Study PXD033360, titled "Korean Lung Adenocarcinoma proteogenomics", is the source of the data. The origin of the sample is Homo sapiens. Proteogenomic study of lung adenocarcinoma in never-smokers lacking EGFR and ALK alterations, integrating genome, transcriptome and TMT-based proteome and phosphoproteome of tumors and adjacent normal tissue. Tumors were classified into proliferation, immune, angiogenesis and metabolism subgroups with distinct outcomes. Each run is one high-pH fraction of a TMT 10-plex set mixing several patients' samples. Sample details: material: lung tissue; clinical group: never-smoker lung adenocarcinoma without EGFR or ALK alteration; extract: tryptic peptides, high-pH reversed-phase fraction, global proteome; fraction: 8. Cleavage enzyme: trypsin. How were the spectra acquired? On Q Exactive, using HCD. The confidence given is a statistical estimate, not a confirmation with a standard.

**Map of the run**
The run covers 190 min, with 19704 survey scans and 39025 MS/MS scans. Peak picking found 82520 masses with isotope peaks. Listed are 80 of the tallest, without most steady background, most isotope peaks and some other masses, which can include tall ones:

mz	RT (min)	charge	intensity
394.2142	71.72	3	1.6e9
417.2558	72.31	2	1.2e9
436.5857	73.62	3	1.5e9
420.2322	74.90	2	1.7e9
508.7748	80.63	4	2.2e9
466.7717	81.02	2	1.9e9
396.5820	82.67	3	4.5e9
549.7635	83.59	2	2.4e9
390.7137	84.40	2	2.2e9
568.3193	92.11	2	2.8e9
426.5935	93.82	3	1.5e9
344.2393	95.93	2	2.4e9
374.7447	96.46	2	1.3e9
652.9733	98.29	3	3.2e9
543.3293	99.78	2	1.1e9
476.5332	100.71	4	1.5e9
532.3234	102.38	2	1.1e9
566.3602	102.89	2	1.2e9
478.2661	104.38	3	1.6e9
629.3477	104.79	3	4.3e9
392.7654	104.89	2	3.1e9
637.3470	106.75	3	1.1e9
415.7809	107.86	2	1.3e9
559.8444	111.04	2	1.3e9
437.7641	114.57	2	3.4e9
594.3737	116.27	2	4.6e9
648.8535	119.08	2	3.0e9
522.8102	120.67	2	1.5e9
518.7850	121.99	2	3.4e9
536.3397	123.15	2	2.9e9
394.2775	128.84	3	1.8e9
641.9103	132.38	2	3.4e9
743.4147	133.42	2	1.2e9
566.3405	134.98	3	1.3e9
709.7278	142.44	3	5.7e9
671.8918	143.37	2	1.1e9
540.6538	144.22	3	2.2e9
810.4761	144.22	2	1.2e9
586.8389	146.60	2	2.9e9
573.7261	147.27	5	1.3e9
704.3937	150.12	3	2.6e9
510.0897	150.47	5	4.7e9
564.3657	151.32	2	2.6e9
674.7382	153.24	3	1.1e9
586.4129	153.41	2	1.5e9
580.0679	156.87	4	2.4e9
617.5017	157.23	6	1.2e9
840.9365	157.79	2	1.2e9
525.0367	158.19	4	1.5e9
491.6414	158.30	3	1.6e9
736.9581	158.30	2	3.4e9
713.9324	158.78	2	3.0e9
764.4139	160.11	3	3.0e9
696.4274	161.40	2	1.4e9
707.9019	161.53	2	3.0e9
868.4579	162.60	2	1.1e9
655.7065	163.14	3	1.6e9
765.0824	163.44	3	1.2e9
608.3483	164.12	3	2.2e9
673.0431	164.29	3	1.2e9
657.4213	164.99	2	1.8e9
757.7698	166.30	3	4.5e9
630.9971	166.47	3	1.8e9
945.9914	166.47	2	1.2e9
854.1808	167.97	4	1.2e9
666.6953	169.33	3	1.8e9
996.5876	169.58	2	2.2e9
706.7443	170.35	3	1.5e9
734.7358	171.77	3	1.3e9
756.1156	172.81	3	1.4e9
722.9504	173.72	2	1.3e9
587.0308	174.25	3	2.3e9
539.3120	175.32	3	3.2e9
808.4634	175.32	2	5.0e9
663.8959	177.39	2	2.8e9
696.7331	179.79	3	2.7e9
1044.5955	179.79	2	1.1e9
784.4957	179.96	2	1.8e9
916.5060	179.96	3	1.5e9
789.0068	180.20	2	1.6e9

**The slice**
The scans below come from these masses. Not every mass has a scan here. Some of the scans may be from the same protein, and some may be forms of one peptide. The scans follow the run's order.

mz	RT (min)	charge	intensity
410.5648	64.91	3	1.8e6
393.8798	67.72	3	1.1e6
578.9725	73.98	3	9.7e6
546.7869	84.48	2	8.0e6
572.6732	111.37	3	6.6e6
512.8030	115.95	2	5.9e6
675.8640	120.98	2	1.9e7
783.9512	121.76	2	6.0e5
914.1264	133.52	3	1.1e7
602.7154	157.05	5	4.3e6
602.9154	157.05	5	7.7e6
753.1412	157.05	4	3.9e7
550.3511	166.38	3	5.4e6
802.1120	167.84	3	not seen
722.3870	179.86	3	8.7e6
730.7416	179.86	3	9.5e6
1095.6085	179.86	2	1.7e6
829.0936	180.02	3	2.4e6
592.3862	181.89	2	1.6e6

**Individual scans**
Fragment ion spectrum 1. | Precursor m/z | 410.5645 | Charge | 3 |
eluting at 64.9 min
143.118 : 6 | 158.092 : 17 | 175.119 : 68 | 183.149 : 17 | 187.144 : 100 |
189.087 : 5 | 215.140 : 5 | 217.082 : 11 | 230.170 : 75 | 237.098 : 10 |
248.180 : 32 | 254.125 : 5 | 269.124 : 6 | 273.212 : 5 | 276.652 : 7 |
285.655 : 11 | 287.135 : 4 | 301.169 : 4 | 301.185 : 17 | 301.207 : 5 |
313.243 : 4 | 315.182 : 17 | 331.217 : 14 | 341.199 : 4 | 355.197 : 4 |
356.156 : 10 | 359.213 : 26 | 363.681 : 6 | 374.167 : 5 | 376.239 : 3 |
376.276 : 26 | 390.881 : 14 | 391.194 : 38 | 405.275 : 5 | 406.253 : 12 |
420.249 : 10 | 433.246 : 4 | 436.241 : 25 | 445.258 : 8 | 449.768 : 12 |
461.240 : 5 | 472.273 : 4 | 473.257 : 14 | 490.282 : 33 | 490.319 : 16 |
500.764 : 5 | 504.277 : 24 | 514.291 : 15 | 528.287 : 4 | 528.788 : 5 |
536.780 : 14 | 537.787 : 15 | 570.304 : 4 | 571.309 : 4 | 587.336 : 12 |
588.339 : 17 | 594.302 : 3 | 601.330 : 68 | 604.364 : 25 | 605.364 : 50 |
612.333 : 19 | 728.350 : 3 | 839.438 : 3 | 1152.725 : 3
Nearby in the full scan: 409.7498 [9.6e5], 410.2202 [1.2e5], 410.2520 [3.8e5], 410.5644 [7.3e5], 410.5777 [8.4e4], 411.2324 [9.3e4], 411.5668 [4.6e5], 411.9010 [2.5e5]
Proposed peptide: (+229.16)-ENRPISER
Confidence: secure
From: Dedicator of cytokinesis protein 4 (DOCK4, Q8N1I0)
Fragment ions: y1 = 175.119 | y3 = 391.194 | y4 = 504.277 | y5 = 601.330 | y5 2+ = 301.169 | y7 2+ = 436.241 | b1 = 359.213 | b2 = 473.257 | b3 2+ = 315.182 | b5 2+ = 420.249 | b7 2+ = 528.287 | y1-NH3 = 158.092 | y2-NH3 = 287.135 | y3-NH3 = 374.167 | b3-NH3 = 612.333 | b4-NH3 2+ = 355.197 | a1 = 331.217 | a2 = 445.258 | intact tag = 230.170 | b7 2+ M+1 = 528.788

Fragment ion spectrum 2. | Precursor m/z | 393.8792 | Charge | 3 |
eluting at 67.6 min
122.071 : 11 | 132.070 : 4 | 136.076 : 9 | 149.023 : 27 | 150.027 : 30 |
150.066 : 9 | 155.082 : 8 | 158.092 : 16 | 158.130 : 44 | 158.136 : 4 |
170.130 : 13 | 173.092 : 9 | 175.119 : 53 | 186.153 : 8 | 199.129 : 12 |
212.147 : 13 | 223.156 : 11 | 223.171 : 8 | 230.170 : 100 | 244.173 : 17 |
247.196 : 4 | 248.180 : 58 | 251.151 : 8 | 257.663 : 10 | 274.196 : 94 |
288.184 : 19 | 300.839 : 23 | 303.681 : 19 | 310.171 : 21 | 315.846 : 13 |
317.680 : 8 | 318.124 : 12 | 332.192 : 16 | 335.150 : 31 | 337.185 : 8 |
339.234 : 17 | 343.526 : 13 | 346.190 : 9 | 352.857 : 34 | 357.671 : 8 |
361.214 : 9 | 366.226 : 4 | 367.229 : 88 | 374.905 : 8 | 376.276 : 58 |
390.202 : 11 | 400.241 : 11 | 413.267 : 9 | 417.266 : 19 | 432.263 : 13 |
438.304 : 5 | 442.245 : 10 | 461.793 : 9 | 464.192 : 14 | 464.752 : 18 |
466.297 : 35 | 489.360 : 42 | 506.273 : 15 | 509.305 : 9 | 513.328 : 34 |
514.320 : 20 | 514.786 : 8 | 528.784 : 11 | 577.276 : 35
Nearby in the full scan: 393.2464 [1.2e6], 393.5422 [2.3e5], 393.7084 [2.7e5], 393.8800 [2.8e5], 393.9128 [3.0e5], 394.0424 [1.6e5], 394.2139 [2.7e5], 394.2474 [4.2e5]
Proposed peptide: (+229.16)-HVHLEC(+57.02)R
Confidence: secure
From: Telomerase Cajal body protein 1 (WRAP53, Q9BUR4)
Fragment ions: y1 = 175.119 | y2 = 335.150 | y3 = 464.192 | y4 = 577.276 | y5 2+ = 357.671 | b1 = 367.229 | b2 = 466.297 | y1-NH3 = 158.092 | y2-NH3 = 318.124 | a1 = 339.234 | a2 = 438.304 | intact tag = 230.170

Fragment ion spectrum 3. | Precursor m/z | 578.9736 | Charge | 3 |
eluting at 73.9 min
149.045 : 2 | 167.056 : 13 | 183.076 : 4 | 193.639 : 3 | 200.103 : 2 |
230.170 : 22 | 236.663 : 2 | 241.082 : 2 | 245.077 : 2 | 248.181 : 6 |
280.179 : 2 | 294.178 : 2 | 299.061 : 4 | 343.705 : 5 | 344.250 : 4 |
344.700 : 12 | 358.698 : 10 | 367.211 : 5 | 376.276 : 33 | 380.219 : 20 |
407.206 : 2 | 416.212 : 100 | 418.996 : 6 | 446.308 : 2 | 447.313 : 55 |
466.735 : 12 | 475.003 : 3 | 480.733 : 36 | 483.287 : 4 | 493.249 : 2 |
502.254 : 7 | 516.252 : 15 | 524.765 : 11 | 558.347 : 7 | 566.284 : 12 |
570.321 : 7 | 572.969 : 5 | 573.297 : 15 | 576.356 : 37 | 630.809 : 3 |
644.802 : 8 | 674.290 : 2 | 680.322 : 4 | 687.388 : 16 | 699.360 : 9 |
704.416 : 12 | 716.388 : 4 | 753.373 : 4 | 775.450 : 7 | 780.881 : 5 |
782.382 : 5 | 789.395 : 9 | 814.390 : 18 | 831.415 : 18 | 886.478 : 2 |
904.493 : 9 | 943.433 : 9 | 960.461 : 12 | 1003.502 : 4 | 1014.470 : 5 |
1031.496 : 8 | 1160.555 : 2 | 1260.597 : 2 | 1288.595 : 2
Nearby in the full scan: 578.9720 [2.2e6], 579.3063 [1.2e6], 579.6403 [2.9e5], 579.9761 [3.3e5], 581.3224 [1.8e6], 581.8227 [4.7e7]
Proposed peptide: (+229.16)-RNSEDEAQEAK(+229.16)
Confidence: secure
From: NBAS subunit of NRZ tethering complex (NBAS, A2RRP1)
Fragment ions: y1 = 376.276 | y2 = 447.313 | y3 = 576.356 | y4 = 704.416 | y5 = 775.450 | y6 = 904.493 | b1 2+ = 193.639 | b3 2+ = 294.178 | b4 = 716.388 | b4 2+ = 358.698 | b5 = 831.415 | b5 2+ = 416.212 | b6 = 960.461 | b6 2+ = 480.733 | b7 = 1031.496 | b7 2+ = 516.252 | b9 = 1288.595 | b9 2+ = 644.802 | b10 2+ = 680.322 | y3-H2O = 558.347 | y4-NH3 = 687.388 | y4-H2O 2+ = 343.705 | y6-H2O = 886.478 | b2-NH3 = 483.287 | b3-NH3 = 570.321 | b4-NH3 = 699.360 | b5-NH3 = 814.390 | b5-H2O 2+ = 407.206 | b6-NH3 = 943.433 | b7-NH3 = 1014.470 | a7 = 1003.502 | a9 = 1260.597 | prec-H2O 3+ = 572.969 | prec-NH3 3+ = 573.297 | AQ internal = 200.103 | ED internal = 245.077 | intact tag = 230.170

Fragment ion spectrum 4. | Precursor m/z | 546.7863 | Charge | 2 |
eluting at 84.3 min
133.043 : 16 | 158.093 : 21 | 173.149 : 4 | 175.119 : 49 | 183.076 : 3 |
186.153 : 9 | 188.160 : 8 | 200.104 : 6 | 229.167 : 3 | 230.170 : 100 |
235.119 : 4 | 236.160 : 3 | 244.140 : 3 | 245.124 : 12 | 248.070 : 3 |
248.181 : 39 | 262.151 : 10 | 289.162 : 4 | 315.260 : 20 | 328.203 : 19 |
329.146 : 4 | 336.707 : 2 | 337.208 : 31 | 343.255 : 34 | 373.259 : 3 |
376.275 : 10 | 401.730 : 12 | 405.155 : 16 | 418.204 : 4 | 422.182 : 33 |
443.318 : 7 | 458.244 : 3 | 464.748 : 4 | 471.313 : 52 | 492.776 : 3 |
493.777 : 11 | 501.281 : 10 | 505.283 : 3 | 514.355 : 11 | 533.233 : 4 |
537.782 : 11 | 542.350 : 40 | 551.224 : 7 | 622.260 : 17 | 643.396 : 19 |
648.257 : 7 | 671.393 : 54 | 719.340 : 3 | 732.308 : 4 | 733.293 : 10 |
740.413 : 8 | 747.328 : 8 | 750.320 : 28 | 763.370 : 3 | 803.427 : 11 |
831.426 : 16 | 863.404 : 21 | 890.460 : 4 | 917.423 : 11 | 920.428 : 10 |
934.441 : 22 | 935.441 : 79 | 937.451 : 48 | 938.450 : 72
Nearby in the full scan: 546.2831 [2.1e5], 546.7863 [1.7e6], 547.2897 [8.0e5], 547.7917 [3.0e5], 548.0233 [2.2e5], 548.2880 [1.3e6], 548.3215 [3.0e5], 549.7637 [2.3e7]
Proposed peptide: (+229.16)-LQAEC(+57.02)SR
Confidence: secure
From: Plasmalemma vesicle-associated protein (PLVAP, Q9BX97)
Fragment ions: y1 = 175.119 | y2 = 262.151 | y3 = 422.182 | y4 = 551.224 | y5 = 622.260 | y6 = 750.320 | b1 = 343.255 | b2 = 471.313 | b3 = 542.350 | b4 = 671.393 | b5 = 831.426 | y1-NH3 = 158.093 | y2-H2O = 244.140 | y2-NH3 = 245.124 | y3-NH3 = 405.155 | y6-H2O = 732.308 | y6-NH3 = 733.293 | a1 = 315.260 | a2 = 443.318 | a3 = 514.355 | a4 = 643.396 | a5 = 803.427 | prec-H2O 2+ = 537.782 | QA internal = 200.104 | C(+57.02)S internal = 248.070 | QAE internal = 329.146 | C(cam) immonium = 133.043 | intact tag = 230.170

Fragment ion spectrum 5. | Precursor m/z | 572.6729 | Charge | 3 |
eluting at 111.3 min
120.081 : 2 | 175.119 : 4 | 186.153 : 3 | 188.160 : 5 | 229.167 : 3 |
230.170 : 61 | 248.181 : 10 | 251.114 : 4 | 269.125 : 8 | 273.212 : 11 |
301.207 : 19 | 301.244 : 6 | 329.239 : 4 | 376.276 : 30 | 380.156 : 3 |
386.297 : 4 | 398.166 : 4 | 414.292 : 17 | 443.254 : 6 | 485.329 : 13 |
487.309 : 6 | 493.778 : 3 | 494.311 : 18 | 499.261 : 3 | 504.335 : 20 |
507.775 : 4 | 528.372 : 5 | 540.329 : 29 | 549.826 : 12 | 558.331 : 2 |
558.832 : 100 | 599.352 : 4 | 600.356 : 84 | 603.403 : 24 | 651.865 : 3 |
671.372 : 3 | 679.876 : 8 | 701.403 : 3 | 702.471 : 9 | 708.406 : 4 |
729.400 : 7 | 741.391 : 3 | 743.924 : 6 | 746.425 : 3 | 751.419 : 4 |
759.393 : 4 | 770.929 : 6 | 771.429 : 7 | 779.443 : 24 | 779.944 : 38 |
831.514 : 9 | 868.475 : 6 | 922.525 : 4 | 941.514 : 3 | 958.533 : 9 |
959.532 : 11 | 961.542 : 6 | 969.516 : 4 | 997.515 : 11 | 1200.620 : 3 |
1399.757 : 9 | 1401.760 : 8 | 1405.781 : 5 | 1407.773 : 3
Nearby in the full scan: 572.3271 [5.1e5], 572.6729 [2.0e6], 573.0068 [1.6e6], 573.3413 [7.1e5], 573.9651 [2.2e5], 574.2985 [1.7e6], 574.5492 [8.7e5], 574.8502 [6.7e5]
Proposed peptide: (+229.16)-ALADEREVVQK(+229.16)
Confidence: secure
From: Spectrin beta chain, erythrocytic (SPTB, P11277)
Fragment ions: y1 = 376.276 | y2 = 504.335 | y3 = 603.403 | y4 = 702.471 | y5 = 831.514 | y6 2+ = 494.311 | y7 2+ = 558.832 | y9 2+ = 651.865 | y10 2+ = 708.406 | b1 = 301.207 | b2 = 414.292 | b3 = 485.329 | b4 = 600.356 | b5 = 729.400 | b6 2+ = 443.254 | b7 2+ = 507.775 | y2-NH3 = 487.309 | y7-H2O 2+ = 549.826 | b6-NH3 = 868.475 | b7-NH3 = 997.515 | b7-NH3 2+ = 499.261 | a1 = 273.212 | a2 = 386.297 | a5 = 701.403 | intact tag = 230.170

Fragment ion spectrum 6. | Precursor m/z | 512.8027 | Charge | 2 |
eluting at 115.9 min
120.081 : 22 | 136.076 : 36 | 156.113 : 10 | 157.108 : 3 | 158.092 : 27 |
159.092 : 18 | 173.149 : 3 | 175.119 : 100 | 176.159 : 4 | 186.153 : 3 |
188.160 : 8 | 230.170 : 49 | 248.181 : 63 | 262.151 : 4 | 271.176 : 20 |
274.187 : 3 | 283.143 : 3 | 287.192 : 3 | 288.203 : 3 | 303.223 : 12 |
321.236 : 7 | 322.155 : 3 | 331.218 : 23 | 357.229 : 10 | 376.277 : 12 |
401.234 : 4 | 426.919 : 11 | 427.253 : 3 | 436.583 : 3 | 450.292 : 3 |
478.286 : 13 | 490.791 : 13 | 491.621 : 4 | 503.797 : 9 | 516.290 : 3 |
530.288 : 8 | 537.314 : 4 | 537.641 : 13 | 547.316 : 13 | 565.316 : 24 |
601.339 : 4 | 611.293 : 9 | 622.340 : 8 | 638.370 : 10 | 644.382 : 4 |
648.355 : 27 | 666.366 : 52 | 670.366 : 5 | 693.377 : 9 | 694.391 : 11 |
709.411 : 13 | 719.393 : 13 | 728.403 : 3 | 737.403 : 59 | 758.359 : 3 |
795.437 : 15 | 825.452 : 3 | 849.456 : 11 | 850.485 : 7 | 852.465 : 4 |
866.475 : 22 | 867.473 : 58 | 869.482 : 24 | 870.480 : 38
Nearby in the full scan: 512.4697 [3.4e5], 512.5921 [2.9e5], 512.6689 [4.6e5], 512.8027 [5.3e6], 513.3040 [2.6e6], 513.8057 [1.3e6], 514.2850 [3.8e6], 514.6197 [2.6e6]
Proposed peptide: (+229.16)-TFSTALR
Confidence: secure
From: NBAS subunit of NRZ tethering complex (NBAS, A2RRP1)
Fragment ions: y1 = 175.119 | y2 = 288.203 | y5 = 547.316 | y6 = 694.391 | b1 = 331.218 | b2 = 478.286 | b3 = 565.316 | b4 = 666.366 | b5 = 737.403 | b6 = 850.485 | y1-H2O = 157.108 | y1-NH3 = 158.092 | y2-NH3 = 271.176 | y5-NH3 = 530.288 | b4-H2O = 648.355 | b5-H2O = 719.393 | a1 = 303.223 | a2 = 450.292 | a4 = 638.370 | a5 = 709.411 | prec-H2O 2+ = 503.797 | F immonium = 120.081 | intact tag = 230.170

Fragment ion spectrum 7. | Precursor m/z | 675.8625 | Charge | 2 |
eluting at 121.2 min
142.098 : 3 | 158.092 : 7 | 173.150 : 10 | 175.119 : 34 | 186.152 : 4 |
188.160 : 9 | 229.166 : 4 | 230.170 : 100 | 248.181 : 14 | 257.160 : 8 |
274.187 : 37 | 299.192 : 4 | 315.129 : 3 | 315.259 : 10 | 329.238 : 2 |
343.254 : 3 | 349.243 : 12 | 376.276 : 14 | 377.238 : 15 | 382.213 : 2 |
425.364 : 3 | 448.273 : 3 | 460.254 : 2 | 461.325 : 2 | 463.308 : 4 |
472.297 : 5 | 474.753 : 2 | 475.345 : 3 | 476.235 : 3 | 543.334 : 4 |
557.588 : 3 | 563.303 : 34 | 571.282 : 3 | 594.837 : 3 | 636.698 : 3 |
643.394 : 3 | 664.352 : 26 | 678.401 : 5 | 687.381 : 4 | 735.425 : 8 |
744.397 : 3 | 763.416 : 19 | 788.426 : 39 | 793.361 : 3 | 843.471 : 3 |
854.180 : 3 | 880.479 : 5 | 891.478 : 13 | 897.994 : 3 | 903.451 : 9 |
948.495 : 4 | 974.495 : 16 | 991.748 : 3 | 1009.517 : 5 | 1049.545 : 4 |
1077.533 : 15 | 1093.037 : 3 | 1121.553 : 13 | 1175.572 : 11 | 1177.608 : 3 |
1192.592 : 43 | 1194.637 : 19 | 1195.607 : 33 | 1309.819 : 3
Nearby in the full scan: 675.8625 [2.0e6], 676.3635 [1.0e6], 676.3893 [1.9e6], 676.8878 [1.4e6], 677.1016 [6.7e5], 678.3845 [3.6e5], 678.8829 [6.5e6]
Proposed peptide: (+229.16)-FADTVQGEVR
Confidence: secure
From: Ketimine reductase mu-crystallin (CRYM, Q14894)
Fragment ions: y1 = 175.119 | y2 = 274.187 | y4 = 460.254 | y6 = 687.381 | y7 = 788.426 | y8 = 903.451 | y9 = 974.495 | b1 = 377.238 | b2 = 448.273 | b3 = 563.303 | b4 = 664.352 | b5 = 763.416 | b6 = 891.478 | b7 = 948.495 | b8 = 1077.533 | y1-NH3 = 158.092 | y2-NH3 = 257.160 | y5-NH3 = 571.282 | a1 = 349.243 | a5 = 735.425 | a8 = 1049.545 | QGE internal = 315.129 | intact tag = 230.170

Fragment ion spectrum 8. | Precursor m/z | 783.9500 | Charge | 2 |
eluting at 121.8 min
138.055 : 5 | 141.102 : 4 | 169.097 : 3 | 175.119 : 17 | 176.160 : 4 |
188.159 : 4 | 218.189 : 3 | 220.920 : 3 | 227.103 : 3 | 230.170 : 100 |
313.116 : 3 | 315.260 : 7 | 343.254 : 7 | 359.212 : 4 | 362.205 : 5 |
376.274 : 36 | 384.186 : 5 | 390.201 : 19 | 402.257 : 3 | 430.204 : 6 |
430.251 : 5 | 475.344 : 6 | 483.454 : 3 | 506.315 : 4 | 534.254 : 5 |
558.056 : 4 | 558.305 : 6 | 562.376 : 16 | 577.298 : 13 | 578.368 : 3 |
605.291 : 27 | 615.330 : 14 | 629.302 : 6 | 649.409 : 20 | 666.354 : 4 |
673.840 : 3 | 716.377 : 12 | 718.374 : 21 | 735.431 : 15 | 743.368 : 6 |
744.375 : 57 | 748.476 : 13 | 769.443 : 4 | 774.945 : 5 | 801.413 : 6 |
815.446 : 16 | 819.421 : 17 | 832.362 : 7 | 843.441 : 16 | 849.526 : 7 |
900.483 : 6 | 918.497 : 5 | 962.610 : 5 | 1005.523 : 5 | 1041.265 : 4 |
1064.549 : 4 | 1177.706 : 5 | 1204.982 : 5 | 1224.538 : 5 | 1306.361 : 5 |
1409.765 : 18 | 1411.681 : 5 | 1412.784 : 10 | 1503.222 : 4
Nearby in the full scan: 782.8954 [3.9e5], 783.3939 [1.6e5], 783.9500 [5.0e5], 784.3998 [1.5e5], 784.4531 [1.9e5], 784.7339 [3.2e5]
Proposed peptide: (+229.16)-C(+57.02)SGALTVSSVK(+229.16)
Confidence: secure
From: NBAS subunit of NRZ tethering complex (NBAS, A2RRP1)
Fragment ions: y1 = 376.274 | y2 = 475.344 | y3 = 562.376 | y4 = 649.409 | y5 = 748.476 | y6 = 849.526 | y7 = 962.610 | y10 = 1177.706 | b1 = 390.201 | b3 = 534.254 | b4 = 605.291 | b5 = 718.374 | b6 = 819.421 | b7 = 918.497 | b8 = 1005.523 | b6-H2O = 801.413 | b7-H2O = 900.483 | a1 = 362.205 | a4 = 577.298 | prec-H2O 2+ = 774.945 | intact tag = 230.170

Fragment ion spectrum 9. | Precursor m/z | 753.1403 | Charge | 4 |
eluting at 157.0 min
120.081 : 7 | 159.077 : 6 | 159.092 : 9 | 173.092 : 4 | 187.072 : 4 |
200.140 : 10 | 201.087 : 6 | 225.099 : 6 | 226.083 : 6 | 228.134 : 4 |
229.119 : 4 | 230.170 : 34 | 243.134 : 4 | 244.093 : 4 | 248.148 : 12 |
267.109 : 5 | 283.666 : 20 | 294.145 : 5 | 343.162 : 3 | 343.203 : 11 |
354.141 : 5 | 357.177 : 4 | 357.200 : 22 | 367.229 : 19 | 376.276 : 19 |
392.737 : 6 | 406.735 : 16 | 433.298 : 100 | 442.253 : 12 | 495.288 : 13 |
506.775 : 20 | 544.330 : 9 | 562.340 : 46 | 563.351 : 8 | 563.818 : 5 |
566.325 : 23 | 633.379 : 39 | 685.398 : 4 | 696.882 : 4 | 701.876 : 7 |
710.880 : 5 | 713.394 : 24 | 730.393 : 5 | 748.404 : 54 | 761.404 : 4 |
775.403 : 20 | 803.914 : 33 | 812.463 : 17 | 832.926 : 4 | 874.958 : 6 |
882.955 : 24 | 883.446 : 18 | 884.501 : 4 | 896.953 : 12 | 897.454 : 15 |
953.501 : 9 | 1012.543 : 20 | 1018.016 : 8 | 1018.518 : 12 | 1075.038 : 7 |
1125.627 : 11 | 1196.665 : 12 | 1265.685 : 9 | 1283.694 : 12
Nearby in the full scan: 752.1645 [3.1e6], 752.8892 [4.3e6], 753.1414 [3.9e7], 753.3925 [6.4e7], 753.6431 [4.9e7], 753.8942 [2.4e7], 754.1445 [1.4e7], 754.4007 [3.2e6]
Proposed peptide: (+229.16)-HQAFVAELASHEGWLENIDAEGK(+229.16)
Confidence: secure
From: Spectrin beta chain, erythrocytic (SPTB, P11277)
Fragment ions: y1 = 376.276 | y2 = 433.298 | y3 = 562.340 | y4 = 633.379 | y5 = 748.404 | b1 = 367.229 | b2 = 495.288 | b2 2+ = 248.148 | b3 = 566.325 | b3 2+ = 283.666 | b4 = 713.394 | b4 2+ = 357.200 | b5 = 812.463 | b5 2+ = 406.735 | b6 2+ = 442.253 | b7 = 1012.543 | b7 2+ = 506.775 | b8 = 1125.627 | b9 = 1196.665 | b10 = 1283.694 | b11 2+ = 710.880 | b12 2+ = 775.403 | b13 2+ = 803.914 | b14 2+ = 896.953 | b15 2+ = 953.501 | b16 2+ = 1018.016 | b17 2+ = 1075.038 | y3-H2O = 544.330 | y5-H2O = 730.393 | b10-H2O = 1265.685 | b11-H2O 2+ = 701.876 | a4 = 685.398 | AS internal = 159.077 | AE-CO internal = 173.092 | EG internal = 187.072 | NI-CO internal = 200.140 | AE internal = 201.087 | SH internal = 225.099 | EN-H2O internal = 226.083 | NI internal = 228.134 | ID internal = 229.119 | EL internal = 243.134 | EN internal = 244.093 | HE internal = 267.109 | NID internal = 343.162 | SHE internal = 354.141 | LEN internal = 357.177 | F immonium = 120.081 | W immonium = 159.092 | intact tag = 230.170 | b14 2+ M+1 = 897.454 | b16 2+ M+1 = 1018.518

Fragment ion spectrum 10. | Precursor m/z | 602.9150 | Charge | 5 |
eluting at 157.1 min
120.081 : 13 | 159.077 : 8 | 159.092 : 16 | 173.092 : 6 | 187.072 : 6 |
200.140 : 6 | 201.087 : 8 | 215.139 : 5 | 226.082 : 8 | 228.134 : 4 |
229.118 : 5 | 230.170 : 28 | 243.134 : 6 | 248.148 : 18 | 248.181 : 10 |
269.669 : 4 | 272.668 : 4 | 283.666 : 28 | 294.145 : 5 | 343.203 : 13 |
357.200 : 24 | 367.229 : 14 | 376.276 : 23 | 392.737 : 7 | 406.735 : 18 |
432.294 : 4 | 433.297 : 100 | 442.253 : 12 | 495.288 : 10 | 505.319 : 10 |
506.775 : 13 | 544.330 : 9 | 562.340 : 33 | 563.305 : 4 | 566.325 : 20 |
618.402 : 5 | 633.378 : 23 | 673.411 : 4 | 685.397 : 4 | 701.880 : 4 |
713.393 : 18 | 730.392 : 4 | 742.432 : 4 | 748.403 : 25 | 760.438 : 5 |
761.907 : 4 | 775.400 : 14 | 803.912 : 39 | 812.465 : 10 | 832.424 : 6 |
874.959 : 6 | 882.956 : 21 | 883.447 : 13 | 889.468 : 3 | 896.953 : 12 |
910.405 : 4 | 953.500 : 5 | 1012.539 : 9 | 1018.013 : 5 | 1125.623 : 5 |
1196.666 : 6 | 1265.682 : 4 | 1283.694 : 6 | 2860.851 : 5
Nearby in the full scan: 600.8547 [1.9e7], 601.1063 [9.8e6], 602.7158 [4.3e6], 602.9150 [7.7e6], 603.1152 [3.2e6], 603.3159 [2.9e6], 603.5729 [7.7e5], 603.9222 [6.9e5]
Proposed peptide: (+229.16)-HQAFVAELASHEGWLENIDAEGK(+229.16) via the M+1 peak
Confidence: secure
From: Spectrin beta chain, erythrocytic (SPTB, P11277)
Fragment ions: y1 = 376.276 | y2 = 433.297 | y3 = 562.340 | y4 = 633.378 | y5 = 748.403 | b1 = 367.229 | b2 = 495.288 | b2 2+ = 248.148 | b3 = 566.325 | b3 2+ = 283.666 | b4 = 713.393 | b4 2+ = 357.200 | b5 = 812.465 | b5 2+ = 406.735 | b6 2+ = 442.253 | b7 = 1012.539 | b7 2+ = 506.775 | b8 = 1125.623 | b9 = 1196.666 | b10 = 1283.694 | b12 2+ = 775.400 | b13 2+ = 803.912 | b14 2+ = 896.953 | b15 2+ = 953.500 | b16 2+ = 1018.013 | y3-H2O = 544.330 | y3-H2O 2+ = 272.668 | y5-H2O = 730.392 | b10-H2O = 1265.682 | b11-H2O 2+ = 701.880 | a4 = 685.397 | AS internal = 159.077 | AE-CO internal = 173.092 | EG internal = 187.072 | NI-CO internal = 200.140 | AE internal = 201.087 | EL-CO internal = 215.139 | NI internal = 228.134 | ID internal = 229.118 | EL internal = 243.134 | F immonium = 120.081 | W immonium = 159.092 | intact tag = 230.170

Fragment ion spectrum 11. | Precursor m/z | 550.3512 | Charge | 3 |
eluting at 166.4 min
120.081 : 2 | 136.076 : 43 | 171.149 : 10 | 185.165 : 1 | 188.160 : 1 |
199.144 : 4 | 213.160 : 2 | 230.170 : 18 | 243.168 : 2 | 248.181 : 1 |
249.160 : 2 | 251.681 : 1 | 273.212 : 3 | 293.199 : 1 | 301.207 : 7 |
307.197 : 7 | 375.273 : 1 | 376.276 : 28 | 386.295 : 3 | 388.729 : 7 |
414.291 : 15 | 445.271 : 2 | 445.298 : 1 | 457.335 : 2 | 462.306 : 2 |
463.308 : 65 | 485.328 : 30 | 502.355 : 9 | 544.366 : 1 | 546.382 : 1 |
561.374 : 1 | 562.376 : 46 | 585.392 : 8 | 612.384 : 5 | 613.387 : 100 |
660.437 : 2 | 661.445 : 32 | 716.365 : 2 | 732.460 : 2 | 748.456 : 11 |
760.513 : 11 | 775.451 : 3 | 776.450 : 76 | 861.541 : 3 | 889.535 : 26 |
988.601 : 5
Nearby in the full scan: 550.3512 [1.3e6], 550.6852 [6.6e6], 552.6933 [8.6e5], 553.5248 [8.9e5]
Proposed peptide: (+229.16)-ALAQYLVVVSK(+229.16)
Confidence: secure
From: Huntingtin (HTT, P42858)
Fragment ions: y1 = 376.276 | y2 = 463.308 | y3 = 562.376 | y4 = 661.445 | y5 = 760.513 | b1 = 301.207 | b2 = 414.291 | b3 = 485.328 | b4 = 613.387 | b5 = 776.450 | b6 = 889.535 | b7 = 988.601 | y2-H2O = 445.298 | y3-H2O = 544.366 | a1 = 273.212 | a2 = 386.295 | a3 = 457.335 | a4 = 585.392 | a5 = 748.456 | a6 = 861.541 | VV-CO internal = 171.149 | LV-CO internal = 185.165 | VV internal = 199.144 | LV internal = 213.160 | Y immonium = 136.076 | intact tag = 230.170

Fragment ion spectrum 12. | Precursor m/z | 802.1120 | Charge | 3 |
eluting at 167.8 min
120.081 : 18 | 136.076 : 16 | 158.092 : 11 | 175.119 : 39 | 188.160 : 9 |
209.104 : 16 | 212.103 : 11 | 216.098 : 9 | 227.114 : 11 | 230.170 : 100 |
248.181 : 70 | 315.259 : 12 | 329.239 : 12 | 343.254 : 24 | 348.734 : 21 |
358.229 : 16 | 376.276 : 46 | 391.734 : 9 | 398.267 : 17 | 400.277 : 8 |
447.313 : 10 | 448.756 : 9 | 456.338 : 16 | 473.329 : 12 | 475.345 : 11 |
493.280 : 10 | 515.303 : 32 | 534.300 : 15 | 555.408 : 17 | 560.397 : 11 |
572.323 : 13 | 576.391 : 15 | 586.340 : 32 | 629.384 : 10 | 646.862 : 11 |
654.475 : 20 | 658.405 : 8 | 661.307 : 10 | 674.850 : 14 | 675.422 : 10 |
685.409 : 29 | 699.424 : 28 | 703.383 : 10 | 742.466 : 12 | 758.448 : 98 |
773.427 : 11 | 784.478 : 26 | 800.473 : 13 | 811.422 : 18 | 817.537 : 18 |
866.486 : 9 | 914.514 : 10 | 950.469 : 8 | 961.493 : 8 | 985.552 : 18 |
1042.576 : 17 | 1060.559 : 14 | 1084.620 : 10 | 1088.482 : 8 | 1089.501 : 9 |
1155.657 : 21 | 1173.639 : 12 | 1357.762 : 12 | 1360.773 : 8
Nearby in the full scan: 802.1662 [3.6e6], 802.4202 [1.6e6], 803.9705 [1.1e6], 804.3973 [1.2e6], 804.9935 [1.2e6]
Proposed peptide: (+229.16)-QIGTLLAELREYNLEQQR via the M+1 peak
Confidence: favoured
From: E3 ubiquitin-protein ligase HUWE1 (HUWE1, Q7Z6Z7), if the peptide is right
Fragment ions: y1 = 175.119 | y7 = 950.469 | y10 2+ = 674.850 | b1 = 358.229 | b4 = 629.384 | b5 = 742.466 | y1-NH3 = 158.092 | Y immonium = 136.076 | intact tag = 230.170

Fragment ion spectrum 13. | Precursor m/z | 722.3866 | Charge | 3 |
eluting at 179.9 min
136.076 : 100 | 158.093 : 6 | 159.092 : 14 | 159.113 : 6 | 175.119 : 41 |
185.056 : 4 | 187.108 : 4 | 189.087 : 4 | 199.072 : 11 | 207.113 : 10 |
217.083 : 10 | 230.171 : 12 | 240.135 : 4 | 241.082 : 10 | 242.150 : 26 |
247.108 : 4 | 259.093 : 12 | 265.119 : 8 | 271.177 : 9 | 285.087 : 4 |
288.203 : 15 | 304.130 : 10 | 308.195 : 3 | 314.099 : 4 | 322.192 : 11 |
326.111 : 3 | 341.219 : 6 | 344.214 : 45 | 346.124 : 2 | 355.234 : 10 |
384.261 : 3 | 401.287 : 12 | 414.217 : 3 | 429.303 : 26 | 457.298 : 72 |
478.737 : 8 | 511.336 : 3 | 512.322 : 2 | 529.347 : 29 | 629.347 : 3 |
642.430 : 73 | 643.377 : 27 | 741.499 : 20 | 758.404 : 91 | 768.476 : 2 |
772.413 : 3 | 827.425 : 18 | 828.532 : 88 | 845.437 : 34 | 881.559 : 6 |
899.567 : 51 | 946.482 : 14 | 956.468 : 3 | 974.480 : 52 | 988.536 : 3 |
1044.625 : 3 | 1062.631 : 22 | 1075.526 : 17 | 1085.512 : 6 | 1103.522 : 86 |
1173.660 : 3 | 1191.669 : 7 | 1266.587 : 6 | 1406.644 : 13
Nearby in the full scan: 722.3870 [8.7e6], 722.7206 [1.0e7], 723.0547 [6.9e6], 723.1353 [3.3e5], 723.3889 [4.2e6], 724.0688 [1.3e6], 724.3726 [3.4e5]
Proposed peptide: (+229.16)-NIWDSEEYASVLQLLR
Confidence: secure
From: Origin recognition complex subunit 3 (ORC3, Q9UBD5)
Fragment ions: y1 = 175.119 | y2 = 288.203 | y3 = 401.287 | y4 = 529.347 | y5 = 642.430 | y6 = 741.499 | y7 = 828.532 | y8 = 899.567 | y9 = 1062.631 | y10 = 1191.669 | b1 = 344.214 | b2 = 457.298 | b3 = 643.377 | b4 = 758.404 | b5 = 845.437 | b6 = 974.480 | b7 = 1103.522 | b8 = 1266.587 | y1-NH3 = 158.093 | y2-NH3 = 271.177 | y3-NH3 = 384.261 | y4-H2O = 511.336 | y4-NH3 = 512.322 | y8-H2O = 881.559 | y9-H2O = 1044.625 | y10-H2O = 1173.660 | b5-H2O = 827.425 | b6-H2O = 956.468 | b7-H2O = 1085.512 | b10-H2O = 1406.644 | a2 = 429.303 | a6 = 946.482 | a7 = 1075.526 | SV-CO internal = 159.113 | SV internal = 187.108 | SE-CO internal = 189.087 | SE-H2O internal = 199.072 | SE internal = 217.083 | EE-H2O internal = 241.082 | LQ internal = 242.150 | EE internal = 259.093 | VLQ internal = 341.219 | SEE internal = 346.124 | LQL internal = 355.234 | Y immonium = 136.076 | W immonium = 159.092 | intact tag = 230.171

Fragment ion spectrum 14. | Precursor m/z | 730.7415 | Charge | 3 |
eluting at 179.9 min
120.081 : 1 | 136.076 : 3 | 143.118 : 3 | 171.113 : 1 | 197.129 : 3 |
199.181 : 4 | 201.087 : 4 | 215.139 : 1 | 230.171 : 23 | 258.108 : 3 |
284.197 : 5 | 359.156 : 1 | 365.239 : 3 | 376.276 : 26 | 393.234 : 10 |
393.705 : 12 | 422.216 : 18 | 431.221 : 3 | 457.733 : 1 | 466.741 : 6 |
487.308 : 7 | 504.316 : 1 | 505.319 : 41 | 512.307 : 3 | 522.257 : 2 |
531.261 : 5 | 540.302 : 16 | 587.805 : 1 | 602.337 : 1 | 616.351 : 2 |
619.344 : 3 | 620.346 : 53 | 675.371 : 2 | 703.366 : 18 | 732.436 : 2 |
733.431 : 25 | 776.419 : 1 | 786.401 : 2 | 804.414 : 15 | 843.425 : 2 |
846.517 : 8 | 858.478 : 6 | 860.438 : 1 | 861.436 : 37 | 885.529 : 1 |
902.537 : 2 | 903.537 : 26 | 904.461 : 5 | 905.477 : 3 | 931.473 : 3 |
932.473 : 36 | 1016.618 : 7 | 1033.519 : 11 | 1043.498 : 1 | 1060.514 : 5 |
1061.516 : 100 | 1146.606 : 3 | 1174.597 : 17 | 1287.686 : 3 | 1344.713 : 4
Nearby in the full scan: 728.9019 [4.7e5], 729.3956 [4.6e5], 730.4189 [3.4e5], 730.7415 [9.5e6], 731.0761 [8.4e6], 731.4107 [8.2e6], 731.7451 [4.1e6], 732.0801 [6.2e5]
Proposed peptide: (+229.16)-YFYTGAEILGLIDEK(+229.16)
Confidence: secure
From: Spectrin beta chain, erythrocytic (SPTB, P11277)
Fragment ions: y1 = 376.276 | y2 = 505.319 | y3 = 620.346 | y4 = 733.431 | y5 = 846.517 | y6 = 903.537 | y7 = 1016.618 | b1 = 393.234 | b2 = 540.302 | b3 = 703.366 | b4 = 804.414 | b5 = 861.436 | b6 = 932.473 | b7 = 1061.516 | b8 = 1174.597 | b9 = 1287.686 | b10 = 1344.713 | y2-H2O = 487.308 | y3-H2O = 602.337 | y6-H2O = 885.529 | b4-H2O = 786.401 | b5-H2O = 843.425 | b7-H2O = 1043.498 | a1 = 365.239 | a2 = 512.307 | a3 = 675.371 | a4 = 776.419 | a7 = 1033.519 | a8 = 1146.606 | LG-CO internal = 143.118 | LG internal = 171.113 | AE internal = 201.087 | GAE internal = 258.108 | ILG internal = 284.197 | TGAE internal = 359.156 | F immonium = 120.081 | Y immonium = 136.076 | intact tag = 230.171

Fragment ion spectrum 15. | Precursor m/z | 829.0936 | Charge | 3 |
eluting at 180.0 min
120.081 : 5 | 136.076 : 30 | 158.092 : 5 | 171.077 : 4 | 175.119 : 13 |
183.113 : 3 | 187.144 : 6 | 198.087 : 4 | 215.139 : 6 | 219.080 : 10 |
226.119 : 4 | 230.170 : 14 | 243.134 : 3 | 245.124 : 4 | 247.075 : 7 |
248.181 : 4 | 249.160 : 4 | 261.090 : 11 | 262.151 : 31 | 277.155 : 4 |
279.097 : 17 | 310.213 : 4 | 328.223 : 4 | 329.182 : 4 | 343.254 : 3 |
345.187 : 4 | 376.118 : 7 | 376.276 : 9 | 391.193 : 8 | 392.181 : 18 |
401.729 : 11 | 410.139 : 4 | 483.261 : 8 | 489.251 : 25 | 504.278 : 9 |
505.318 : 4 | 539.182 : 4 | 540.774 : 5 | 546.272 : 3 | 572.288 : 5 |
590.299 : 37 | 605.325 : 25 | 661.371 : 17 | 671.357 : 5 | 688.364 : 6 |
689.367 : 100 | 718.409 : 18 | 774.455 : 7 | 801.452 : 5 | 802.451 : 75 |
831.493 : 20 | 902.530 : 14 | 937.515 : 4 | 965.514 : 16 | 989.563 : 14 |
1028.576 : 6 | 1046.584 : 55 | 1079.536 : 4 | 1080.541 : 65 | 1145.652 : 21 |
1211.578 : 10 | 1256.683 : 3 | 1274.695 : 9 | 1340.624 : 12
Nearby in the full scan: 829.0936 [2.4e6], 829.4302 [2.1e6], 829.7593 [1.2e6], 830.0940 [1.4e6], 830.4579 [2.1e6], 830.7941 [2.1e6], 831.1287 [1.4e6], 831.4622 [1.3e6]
Proposed peptide: (+229.16)-SGDTVLYDMEVGSALLTLESR
Confidence: secure
From: Striatin-4 (STRN4, Q9NRL3)
Fragment ions: y1 = 175.119 | y2 = 262.151 | y3 = 391.193 | y4 = 504.278 | y5 = 605.325 | y6 = 718.409 | y7 = 831.493 | y8 = 902.530 | y9 = 989.563 | y10 = 1046.584 | y11 = 1145.652 | y12 = 1274.695 | b3 = 489.251 | b4 = 590.299 | b5 = 689.367 | b6 = 802.451 | b7 = 965.514 | b8 = 1080.541 | b9 = 1211.578 | b10 = 1340.624 | y1-NH3 = 158.092 | y2-NH3 = 245.124 | y10-H2O = 1028.576 | y12-H2O = 1256.683 | b4-H2O = 572.288 | b5-H2O = 671.357 | a5 = 661.371 | a6 = 774.455 | a7 = 937.515 | LT-CO internal = 187.144 | LT internal = 215.139 | DM-CO internal = 219.080 | LE internal = 243.134 | DM internal = 247.075 | LY-CO internal = 249.160 | ME internal = 261.090 | LY internal = 277.155 | YD internal = 279.097 | LLT-H2O internal = 310.213 | LLT internal = 328.223 | GSAL internal = 329.182 | DME internal = 376.118 | LYD internal = 392.181 | YDM internal = 410.139 | YDME internal = 539.182 | Y immonium = 136.076 | intact tag = 230.170

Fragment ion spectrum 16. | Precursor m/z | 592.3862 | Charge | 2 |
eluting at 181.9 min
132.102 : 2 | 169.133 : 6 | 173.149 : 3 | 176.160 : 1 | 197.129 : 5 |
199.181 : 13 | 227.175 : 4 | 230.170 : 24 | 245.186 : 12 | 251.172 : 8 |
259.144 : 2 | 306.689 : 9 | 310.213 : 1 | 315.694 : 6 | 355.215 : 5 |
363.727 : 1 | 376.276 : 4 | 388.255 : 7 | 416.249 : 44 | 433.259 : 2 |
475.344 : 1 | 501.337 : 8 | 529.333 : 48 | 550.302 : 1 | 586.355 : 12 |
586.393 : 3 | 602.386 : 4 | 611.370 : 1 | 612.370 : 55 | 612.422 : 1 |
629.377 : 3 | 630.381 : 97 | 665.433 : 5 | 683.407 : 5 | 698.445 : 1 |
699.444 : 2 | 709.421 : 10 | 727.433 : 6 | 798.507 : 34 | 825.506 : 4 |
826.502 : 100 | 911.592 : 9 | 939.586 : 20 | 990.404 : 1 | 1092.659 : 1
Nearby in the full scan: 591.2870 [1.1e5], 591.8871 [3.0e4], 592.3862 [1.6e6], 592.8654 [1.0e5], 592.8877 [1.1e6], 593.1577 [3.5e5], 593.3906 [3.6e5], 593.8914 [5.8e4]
Proposed peptide: (+229.16)-WITPVLLL
Confidence: secure
From: E3 ubiquitin-protein ligase HUWE1 (HUWE1, Q7Z6Z7)
Fragment ions: y1 = 132.102 | y2 = 245.186 | b1 = 416.249 | b2 = 529.333 | b3 = 630.381 | b4 = 727.433 | b5 = 826.502 | b6 = 939.586 | y2-H2O = 227.175 | b3-H2O = 612.370 | b4-H2O = 709.421 | a1 = 388.255 | a2 = 501.337 | a3 = 602.386 | a5 = 798.507 | a6 = 911.592 | PV-CO internal = 169.133 | PV internal = 197.129 | PVL internal = 310.213 | intact tag = 230.170

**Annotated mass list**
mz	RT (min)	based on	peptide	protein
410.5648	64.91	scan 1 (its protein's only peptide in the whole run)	(+229.16)-ENRPISER	DOCK4 (rests on one peptide)
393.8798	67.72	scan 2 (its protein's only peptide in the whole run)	(+229.16)-HVHLEC(+57.02)R	WRAP53 (rests on one peptide)
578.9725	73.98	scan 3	(+229.16)-RNSEDEAQEAK(+229.16)	NBAS
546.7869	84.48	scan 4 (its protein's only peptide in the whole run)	(+229.16)-LQAEC(+57.02)SR	PLVAP (rests on one peptide)
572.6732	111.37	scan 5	(+229.16)-ALADEREVVQK(+229.16)	SPTB
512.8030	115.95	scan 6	(+229.16)-TFSTALR	NBAS
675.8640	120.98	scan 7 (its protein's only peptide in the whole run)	(+229.16)-FADTVQGEVR	CRYM (rests on one peptide)
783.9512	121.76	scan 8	(+229.16)-C(+57.02)SGALTVSSVK(+229.16)	NBAS
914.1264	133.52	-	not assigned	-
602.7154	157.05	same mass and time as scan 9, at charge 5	(+229.16)-HQAFVAELASHEGWLENIDAEGK(+229.16)	SPTB
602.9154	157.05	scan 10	(+229.16)-HQAFVAELASHEGWLENIDAEGK(+229.16) via the M+1 peak	SPTB
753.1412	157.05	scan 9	(+229.16)-HQAFVAELASHEGWLENIDAEGK(+229.16)	SPTB
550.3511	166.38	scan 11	(+229.16)-ALAQYLVVVSK(+229.16)	HTT
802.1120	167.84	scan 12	(+229.16)-QIGTLLAELREYNLEQQR via the M+1 peak (uncertain)	HUWE1, if the peptide is right
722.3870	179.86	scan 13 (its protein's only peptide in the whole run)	(+229.16)-NIWDSEEYASVLQLLR	ORC3 (rests on one peptide)
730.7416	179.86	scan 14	(+229.16)-YFYTGAEILGLIDEK(+229.16)	SPTB
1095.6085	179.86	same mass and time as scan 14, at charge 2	(+229.16)-YFYTGAEILGLIDEK(+229.16)	SPTB
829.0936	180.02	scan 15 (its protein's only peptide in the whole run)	(+229.16)-SGDTVLYDMEVGSALLTLESR	STRN4 (rests on one peptide)
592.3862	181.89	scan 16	(+229.16)-WITPVLLL	HUWE1

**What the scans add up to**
- Scans 3, 6 and 8: 3 peptides of NBAS subunit of NRZ tethering complex (NBAS, A2RRP1). These scans cover residues 406-416, 1935-1945 and 2359-2365 of its 2371 residues.
- Scans 5, 9, 10 and 14: 3 peptides of Spectrin beta chain, erythrocytic (SPTB, P11277). These scans cover residues 47-57, 1315-1337 and 1802-1816 of its 2137 residues.